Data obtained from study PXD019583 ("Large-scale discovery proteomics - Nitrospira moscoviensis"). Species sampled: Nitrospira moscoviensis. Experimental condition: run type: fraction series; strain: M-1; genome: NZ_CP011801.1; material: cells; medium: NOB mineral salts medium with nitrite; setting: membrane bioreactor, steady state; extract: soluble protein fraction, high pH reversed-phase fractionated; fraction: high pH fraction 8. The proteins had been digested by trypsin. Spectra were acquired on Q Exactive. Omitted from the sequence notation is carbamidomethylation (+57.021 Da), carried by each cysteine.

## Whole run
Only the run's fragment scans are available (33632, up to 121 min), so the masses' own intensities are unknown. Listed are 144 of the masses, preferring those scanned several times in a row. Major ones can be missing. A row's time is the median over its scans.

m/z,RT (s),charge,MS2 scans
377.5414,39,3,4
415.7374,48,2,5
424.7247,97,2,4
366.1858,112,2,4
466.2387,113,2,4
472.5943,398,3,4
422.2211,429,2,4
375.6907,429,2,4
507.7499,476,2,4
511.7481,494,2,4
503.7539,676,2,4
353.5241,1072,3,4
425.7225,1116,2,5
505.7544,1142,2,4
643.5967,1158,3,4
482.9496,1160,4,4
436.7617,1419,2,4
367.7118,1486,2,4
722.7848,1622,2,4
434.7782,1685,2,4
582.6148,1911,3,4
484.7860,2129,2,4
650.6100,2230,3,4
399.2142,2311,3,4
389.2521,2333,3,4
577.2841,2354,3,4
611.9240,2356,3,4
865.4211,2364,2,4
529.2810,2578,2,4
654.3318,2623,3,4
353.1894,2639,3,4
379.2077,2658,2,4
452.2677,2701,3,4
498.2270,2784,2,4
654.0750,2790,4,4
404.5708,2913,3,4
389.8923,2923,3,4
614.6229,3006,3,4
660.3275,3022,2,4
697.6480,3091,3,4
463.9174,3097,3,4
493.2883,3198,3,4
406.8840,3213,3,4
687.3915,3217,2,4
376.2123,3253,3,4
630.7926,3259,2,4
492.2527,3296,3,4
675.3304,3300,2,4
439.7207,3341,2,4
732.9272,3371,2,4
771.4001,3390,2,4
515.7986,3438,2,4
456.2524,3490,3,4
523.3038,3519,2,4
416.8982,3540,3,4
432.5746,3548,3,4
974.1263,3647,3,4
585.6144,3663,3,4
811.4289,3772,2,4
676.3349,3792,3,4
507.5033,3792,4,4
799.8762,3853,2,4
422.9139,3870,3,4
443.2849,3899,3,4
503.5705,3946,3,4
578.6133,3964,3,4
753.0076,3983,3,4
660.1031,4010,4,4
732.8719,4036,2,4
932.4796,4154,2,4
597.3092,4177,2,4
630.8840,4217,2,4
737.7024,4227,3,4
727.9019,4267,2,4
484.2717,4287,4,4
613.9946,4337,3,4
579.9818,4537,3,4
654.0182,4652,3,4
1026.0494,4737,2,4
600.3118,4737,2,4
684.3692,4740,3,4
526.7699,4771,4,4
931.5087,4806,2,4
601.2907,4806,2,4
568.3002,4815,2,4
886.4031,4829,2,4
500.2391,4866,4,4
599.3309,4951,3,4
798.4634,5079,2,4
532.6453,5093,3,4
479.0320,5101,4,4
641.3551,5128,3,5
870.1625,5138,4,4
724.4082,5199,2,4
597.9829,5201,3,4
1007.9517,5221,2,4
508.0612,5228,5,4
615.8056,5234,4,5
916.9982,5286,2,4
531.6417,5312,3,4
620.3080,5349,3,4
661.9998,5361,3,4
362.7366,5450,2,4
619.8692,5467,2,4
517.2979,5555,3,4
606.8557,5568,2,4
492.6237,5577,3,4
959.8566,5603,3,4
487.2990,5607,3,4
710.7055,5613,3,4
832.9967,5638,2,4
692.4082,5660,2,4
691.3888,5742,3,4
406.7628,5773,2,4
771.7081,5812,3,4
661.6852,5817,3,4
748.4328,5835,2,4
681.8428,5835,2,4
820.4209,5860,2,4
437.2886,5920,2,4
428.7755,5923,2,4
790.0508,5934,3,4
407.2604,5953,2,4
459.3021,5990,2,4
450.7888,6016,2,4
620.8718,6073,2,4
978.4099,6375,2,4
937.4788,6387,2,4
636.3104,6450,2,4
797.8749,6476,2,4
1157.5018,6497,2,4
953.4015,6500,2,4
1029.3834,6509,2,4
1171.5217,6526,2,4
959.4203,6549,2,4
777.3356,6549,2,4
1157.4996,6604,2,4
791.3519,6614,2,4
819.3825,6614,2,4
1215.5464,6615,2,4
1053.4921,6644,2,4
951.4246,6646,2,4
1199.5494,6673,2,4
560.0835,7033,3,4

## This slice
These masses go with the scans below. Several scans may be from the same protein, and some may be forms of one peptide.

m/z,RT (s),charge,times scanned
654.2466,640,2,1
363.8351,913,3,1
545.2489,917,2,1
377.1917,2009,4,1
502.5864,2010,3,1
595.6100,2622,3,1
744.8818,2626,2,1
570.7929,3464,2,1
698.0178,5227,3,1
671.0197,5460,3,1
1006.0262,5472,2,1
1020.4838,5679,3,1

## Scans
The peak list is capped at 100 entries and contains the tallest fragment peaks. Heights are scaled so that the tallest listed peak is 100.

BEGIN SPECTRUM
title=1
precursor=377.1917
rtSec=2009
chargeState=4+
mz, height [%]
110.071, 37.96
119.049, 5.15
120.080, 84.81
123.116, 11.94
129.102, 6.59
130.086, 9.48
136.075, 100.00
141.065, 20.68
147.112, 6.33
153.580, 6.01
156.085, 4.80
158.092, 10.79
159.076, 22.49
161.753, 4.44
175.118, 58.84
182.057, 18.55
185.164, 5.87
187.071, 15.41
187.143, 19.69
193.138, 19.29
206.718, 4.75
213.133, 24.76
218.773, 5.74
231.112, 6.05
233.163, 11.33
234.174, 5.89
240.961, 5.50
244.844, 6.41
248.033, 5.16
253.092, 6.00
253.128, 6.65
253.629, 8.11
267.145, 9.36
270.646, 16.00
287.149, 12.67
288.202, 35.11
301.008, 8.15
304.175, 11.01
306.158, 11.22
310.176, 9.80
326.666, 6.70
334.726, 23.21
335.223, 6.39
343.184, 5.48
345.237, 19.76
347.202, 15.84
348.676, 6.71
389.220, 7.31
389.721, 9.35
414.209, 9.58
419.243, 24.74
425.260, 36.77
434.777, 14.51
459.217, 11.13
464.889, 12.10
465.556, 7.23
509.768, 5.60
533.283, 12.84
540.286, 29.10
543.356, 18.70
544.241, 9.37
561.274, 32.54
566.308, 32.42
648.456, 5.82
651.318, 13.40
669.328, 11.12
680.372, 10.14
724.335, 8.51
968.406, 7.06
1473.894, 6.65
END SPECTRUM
Rank 1: LFRQEYEDHIR
How sure: near certain
From: NADH-quinone oxidoreductase, subunit F (nuoF, A0A0K2GHL7)
What each peak is:
immonium Y 136.075
immonium F 120.080
y1 175.118
immonium H 110.071
y3 425.260
y2 288.202
internal-FRQE 561.274
y4 540.286
y3++ 213.133
y4++ 270.646
y5-H2O 651.318
y10+++ 464.889
a2 233.163
y5 669.328
internal-FR 304.175
y1-NH3 158.092
internal-RQE 414.209
internal-DH 253.092

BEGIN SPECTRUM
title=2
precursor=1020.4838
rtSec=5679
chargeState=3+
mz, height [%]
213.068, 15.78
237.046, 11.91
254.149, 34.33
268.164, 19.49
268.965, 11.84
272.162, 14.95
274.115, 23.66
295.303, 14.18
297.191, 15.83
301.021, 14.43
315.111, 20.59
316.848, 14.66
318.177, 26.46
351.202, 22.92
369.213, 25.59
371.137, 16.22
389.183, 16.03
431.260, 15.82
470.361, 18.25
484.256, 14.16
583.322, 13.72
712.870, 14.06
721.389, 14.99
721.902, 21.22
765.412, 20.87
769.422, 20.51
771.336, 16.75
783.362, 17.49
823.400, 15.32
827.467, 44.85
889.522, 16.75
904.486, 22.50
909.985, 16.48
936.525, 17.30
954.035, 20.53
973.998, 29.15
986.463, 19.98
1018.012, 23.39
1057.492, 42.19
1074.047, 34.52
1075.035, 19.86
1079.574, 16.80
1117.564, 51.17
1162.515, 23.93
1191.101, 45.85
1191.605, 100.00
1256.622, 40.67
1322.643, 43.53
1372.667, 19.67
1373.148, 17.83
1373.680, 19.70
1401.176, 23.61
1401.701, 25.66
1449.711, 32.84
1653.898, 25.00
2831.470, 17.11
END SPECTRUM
Rank 1: CPGTMMFSLSGAVNRPGVYEMPMGVTIR selected as M+1
How sure: very likely
From: NADH-quinone oxidoreductase, subunit F (nuoF, A0A0K2GHL7)
What each peak is:
y22++ M+1 1191.605
y21++ 1117.564
y22++ 1191.101
y23++ 1256.622
y20++ 1074.047
internal-PGV 254.149
y13 1449.711
y18++ 973.998
y26++ 1401.176
b3 315.111
y25++ 1372.667
internal-MGVT 389.183

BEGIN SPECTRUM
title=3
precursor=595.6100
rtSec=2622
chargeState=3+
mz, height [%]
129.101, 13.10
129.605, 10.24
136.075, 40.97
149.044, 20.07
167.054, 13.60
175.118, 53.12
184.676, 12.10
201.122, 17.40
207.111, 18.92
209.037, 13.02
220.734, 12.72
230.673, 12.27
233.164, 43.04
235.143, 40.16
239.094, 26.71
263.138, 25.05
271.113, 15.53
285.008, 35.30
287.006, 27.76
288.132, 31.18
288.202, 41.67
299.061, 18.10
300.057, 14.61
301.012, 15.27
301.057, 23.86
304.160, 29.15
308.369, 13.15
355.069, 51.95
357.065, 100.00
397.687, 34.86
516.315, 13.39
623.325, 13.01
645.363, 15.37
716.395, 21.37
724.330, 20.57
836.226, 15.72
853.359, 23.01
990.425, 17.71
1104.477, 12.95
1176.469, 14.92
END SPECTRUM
Rank 1: ASFIYVNHEYQEER
How sure: very likely
From: NADH-quinone oxidoreductase, subunit F (nuoF, A0A0K2GHL7)
What each peak is:
y1 175.118
immonium Y 136.075
b3-H2O 288.132
y2 304.160
y6 853.359
y5 724.330
y7 990.425
y8 1104.477

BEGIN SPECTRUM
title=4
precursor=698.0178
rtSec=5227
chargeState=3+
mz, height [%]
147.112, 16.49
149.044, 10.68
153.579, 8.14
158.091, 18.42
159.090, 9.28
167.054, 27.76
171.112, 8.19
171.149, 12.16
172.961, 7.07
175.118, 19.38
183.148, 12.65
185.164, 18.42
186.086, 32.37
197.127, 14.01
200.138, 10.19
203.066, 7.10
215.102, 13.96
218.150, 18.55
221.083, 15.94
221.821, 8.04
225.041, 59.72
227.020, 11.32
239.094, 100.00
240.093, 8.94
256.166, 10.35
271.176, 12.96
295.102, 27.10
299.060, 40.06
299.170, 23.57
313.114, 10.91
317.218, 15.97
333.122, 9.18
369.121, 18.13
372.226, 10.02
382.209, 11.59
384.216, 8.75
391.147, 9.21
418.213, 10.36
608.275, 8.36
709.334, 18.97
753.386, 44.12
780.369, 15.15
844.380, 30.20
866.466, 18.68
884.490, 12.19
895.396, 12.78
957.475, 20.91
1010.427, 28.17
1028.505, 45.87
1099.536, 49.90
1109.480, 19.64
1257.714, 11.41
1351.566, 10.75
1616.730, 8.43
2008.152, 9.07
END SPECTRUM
Rank 1: AGTGLGSAGVIVVDDATCMVAK
How sure: very likely
From: NADH-quinone oxidoreductase, subunit F (nuoF, A0A0K2GHL7)
What each peak is:
b10-H2O 753.386
y9 1010.427
y10 1109.480
y6 709.334
b11-H2O 866.466
y2 218.150
y1 147.112
y3 317.218
y7 780.369
y8 895.396
b11 884.490
b5-H2O 382.209
y2-H2O 200.138
internal-CMV 391.147
internal-ATC 333.122

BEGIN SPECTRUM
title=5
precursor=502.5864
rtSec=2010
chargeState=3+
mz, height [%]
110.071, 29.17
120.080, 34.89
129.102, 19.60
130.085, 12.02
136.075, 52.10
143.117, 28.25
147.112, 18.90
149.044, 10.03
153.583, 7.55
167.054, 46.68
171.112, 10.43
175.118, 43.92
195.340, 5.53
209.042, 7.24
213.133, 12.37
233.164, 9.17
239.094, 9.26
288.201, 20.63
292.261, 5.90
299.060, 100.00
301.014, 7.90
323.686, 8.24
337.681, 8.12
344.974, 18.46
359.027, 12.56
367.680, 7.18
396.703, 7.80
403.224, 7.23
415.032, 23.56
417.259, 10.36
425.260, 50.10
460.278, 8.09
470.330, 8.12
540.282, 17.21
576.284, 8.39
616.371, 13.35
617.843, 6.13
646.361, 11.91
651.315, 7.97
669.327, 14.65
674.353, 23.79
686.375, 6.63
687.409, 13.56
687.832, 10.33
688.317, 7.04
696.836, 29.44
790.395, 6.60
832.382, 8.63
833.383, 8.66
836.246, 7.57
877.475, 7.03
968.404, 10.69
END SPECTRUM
The same neutral mass as scan 1, in a different charge state and at about the same time. Shared peaks include scan 1's y1, y2, y3, y3++, y4 and y5.
Rank 1: LFRQEYEDHIR
How sure: near certain
From: NADH-quinone oxidoreductase, subunit F (nuoF, A0A0K2GHL7)
What each peak is:
immonium Y 136.075
y3 425.260
y1 175.118
immonium F 120.080
y10++ 696.836
immonium H 110.071
b5 674.353
y2 288.201
y4 540.282
y5 669.327
y3++ 213.133
a5 646.361
b3 417.259
y10-H2O++ 687.832
a2 233.164
y6 M+1 833.383
y6 832.382
b5++ 337.681
y5-H2O 651.315
y10-NH3++ 688.317

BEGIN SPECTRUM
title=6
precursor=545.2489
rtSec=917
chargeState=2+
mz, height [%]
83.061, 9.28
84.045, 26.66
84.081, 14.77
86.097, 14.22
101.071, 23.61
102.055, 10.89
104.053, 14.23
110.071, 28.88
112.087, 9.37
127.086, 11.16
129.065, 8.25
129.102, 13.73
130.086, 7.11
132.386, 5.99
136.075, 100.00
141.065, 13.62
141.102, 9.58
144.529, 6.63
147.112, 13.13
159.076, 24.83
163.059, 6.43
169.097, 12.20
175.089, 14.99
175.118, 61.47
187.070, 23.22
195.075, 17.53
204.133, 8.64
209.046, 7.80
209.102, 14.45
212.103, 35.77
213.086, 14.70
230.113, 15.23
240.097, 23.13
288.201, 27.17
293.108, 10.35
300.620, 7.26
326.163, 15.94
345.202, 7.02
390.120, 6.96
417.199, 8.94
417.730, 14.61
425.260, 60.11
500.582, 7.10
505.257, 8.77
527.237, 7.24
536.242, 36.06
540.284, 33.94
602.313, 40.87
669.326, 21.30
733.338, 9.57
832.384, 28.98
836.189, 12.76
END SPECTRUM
Against scan 5, this peptide measures about 416.25 Da lighter. Shared peaks include scan 5's y1, y2, y3, y4, y5 and y6.
Rank 1: QEYEDHIR
How sure: near certain
From: NADH-quinone oxidoreductase, subunit F (nuoF, A0A0K2GHL7)
What each peak is:
immonium Y 136.075
y1 175.118
y3 425.260
p-H2O++ 536.242
y4 540.284
y6 832.384
immonium H 110.071
y2 288.201
immonium E-H2O 84.045
a1 101.071
b2-H2O 240.097
y5 669.326
y5-H2O++ 326.163
a2 230.113
immonium L/I 86.097
immonium E 102.055
internal-EY 293.108
immonium R-NH3 112.087

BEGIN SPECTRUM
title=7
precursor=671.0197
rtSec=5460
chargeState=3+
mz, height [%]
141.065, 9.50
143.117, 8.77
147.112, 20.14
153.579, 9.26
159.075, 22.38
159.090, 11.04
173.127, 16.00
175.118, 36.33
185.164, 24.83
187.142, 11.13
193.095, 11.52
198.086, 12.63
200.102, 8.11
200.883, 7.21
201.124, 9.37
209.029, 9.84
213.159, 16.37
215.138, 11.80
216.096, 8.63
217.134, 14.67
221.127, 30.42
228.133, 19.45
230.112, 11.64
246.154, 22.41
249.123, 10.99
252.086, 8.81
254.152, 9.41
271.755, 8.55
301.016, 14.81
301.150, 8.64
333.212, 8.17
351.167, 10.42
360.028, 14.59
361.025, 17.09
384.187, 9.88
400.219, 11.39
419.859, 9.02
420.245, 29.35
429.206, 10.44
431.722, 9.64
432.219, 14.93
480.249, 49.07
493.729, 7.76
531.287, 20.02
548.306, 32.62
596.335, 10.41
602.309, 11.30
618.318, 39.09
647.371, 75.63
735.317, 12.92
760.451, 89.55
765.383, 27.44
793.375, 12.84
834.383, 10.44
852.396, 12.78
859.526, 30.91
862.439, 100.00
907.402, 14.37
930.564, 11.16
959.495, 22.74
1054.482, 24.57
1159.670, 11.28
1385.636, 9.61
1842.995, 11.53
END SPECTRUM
Rank 1: GTGYCTLVTGAAVLVQSSVK
How sure: near certain
From: NADH-quinone oxidoreductase, subunit F (nuoF, A0A0K2GHL7)
What each peak is:
y7 760.451
y6 647.371
y5 548.306
y8 859.526
y4 420.245
b2 159.075
y1 147.112
y5-NH3 531.287
b7-H2O 735.317
b8 852.396
b3-H2O 198.086
internal-TGA 230.112
y12 1159.670
y9 930.564
b8-H2O 834.383
b2-H2O 141.065
internal-TGAA 301.150
b3 216.096
y3 333.212
internal-GAA 200.102

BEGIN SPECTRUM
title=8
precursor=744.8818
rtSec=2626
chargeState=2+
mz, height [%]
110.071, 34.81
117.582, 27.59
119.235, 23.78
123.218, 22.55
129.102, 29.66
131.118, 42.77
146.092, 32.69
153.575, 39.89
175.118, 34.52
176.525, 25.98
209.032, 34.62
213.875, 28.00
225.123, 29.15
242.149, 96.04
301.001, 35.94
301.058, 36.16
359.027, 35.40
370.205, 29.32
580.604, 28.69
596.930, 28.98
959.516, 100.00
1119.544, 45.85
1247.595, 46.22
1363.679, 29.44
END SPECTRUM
Rank 1: LQQCPYRPASVAV
How sure: very likely
From: NADH-quinone oxidoreductase, subunit F (nuoF, A0A0K2GHL7)
What each peak is:
y9 959.516
b2 242.149
y11 1247.595
y10 1119.544
b3 370.205
b2-NH3 225.123

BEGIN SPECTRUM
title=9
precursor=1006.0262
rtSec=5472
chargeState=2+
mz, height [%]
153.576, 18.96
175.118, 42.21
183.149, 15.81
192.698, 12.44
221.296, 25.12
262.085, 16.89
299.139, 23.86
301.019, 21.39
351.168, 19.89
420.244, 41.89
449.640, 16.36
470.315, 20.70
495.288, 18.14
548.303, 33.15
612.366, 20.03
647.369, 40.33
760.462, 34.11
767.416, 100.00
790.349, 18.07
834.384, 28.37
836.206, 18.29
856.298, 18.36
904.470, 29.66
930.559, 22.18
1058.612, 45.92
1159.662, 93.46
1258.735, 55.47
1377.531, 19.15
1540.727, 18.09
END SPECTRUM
The same neutral mass as scan 7, at another charge and at about the same time. The peaks in common include scan 7's y4, y5, y6, y7, y9 and y12.
Rank 1: GTGYCTLVTGAAVLVQSSVK
How sure: very likely
From: NADH-quinone oxidoreductase, subunit F (nuoF, A0A0K2GHL7)
What each peak is:
y12 1159.662
y13 1258.735
y11 1058.612
y4 420.244
y6 647.369
y7 760.462
y5 548.303
b8-H2O 834.384
y9 930.559
internal-CT 262.085

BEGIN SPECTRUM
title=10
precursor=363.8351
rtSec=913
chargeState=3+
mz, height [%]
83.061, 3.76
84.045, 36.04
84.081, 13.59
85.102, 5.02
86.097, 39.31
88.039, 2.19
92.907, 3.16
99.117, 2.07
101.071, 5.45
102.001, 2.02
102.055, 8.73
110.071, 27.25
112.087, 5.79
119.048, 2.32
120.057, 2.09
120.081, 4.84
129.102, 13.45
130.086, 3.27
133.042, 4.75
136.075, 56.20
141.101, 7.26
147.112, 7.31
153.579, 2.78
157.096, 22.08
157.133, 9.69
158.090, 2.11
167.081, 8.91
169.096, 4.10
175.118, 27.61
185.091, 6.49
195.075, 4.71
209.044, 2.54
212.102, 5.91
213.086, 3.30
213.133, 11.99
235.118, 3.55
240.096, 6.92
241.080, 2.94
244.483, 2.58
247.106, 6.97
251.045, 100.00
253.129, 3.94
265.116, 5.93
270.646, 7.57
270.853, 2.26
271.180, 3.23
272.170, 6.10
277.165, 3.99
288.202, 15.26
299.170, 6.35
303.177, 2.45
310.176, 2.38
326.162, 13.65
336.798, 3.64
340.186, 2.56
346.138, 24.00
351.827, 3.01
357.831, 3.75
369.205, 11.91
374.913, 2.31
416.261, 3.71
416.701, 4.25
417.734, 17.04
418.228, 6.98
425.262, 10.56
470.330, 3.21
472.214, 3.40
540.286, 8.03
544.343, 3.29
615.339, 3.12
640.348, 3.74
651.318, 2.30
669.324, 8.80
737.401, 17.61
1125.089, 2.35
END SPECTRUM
The same neutral mass as scan 6, at another charge and at about the same time. Recurring here: that scan's y1, y2, y3, y4 and y5.
Rank 1: QEYEDHIR
How sure: near certain
From: NADH-quinone oxidoreductase, subunit F (nuoF, A0A0K2GHL7)
What each peak is:
immonium Y 136.075
immonium L/I 86.097
immonium E-H2O 84.045
y1 175.118
immonium H 110.071
y2 288.202
y5-H2O++ 326.162
y3++ 213.133
y3 425.262
y5 669.324
immonium E 102.055
y4 540.286
y4++ 270.646
b2-H2O 240.096
immonium R-NH3 112.087
a1 101.071
y6++ 416.701
p-H2O+++ 357.831
y7-H2O++ 472.214
b2-NH3 241.080
y5-H2O 651.318
immonium D 88.039
y1-NH3 158.090

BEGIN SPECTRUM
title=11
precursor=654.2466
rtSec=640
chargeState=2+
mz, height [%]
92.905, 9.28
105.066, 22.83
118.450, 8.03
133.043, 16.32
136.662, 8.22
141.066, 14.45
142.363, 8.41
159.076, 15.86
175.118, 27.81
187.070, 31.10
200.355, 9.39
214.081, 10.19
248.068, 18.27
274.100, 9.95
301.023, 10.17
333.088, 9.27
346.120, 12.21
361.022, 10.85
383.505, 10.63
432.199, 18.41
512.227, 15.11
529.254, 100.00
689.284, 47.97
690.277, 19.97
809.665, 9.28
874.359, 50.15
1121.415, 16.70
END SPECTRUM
Rank 1: GESCGQCPPCR
How sure: near certain
From: NADH-quinone oxidoreductase, subunit F (nuoF, A0A0K2GHL7)
What each peak is:
y4 529.254
y7 874.359
y5 689.284
b2 187.070
y1 175.118
y3 432.199
internal-SC 248.068
y9 1121.415
immonium C(cam) 133.043
a2 159.076
y4-NH3 512.227
b3 274.100

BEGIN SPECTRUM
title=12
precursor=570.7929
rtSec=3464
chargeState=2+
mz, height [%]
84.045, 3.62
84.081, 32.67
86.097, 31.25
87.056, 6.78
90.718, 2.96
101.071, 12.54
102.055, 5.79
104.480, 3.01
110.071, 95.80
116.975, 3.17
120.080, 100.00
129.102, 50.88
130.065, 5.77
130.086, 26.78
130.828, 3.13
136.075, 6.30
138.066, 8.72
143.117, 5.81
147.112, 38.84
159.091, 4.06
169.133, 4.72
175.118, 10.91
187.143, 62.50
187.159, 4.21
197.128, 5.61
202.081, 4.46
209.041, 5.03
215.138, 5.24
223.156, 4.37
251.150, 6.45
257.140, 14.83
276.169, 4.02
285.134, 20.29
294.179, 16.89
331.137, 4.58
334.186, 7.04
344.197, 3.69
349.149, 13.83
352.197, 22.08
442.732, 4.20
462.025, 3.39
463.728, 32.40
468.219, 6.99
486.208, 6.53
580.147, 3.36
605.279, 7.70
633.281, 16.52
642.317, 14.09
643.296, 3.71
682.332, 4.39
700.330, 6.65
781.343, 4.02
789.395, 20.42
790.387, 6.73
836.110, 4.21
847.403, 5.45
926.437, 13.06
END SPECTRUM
Rank 1: TLHFSNFFK
How sure: near certain
From: NADH-quinone oxidoreductase, subunit F (nuoF, A0A0K2GHL7)
What each peak is:
immonium F 120.080
immonium H 110.071
a2 187.143
y1-H2O 129.102
y1 147.112
immonium K-NH3 84.081
y7++ 463.728
immonium L/I 86.097
y1-NH3 130.086
b3 352.197
y6 789.395
internal-HF 285.134
y2 294.179
internal-HF-CO 257.140
y5 642.317
internal-FSN 349.149
y7 926.437
b3-H2O 334.186
immonium N 87.056
b6 700.330
internal-HFSN 486.208
internal-LH 251.150
b2-H2O 197.128
b7 847.403
b2 215.138
internal-FSN-H2O 331.137
internal-SN 202.081
b6-H2O 682.332
internal-LH-CO 223.156
y2-H2O 276.169

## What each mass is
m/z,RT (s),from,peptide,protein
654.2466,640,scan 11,GESCGQCPPCR,nuoF
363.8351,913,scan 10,QEYEDHIR,nuoF
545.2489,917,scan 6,QEYEDHIR,nuoF
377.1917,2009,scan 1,LFRQEYEDHIR,nuoF
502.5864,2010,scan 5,LFRQEYEDHIR,nuoF
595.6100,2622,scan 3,ASFIYVNHEYQEER,nuoF
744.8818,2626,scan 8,LQQCPYRPASVAV,nuoF
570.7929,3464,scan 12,TLHFSNFFK,nuoF
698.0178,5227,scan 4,AGTGLGSAGVIVVDDATCMVAK,nuoF
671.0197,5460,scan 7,GTGYCTLVTGAAVLVQSSVK,nuoF
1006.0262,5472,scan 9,GTGYCTLVTGAAVLVQSSVK,nuoF
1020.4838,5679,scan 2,CPGTMMFSLSGAVNRPGVYEMPMGVTIR selected as M+1,nuoF

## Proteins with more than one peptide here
- Scans 1, 2, 3, 4, 5, 6, 7, 8, 9, 10, 11 and 12: 9 peptides of NADH-quinone oxidoreductase, subunit F (nuoF, A0A0K2GHL7). These scans cover residues 120-133, 238-265, 311-352 and 387-430 of its 430 residues.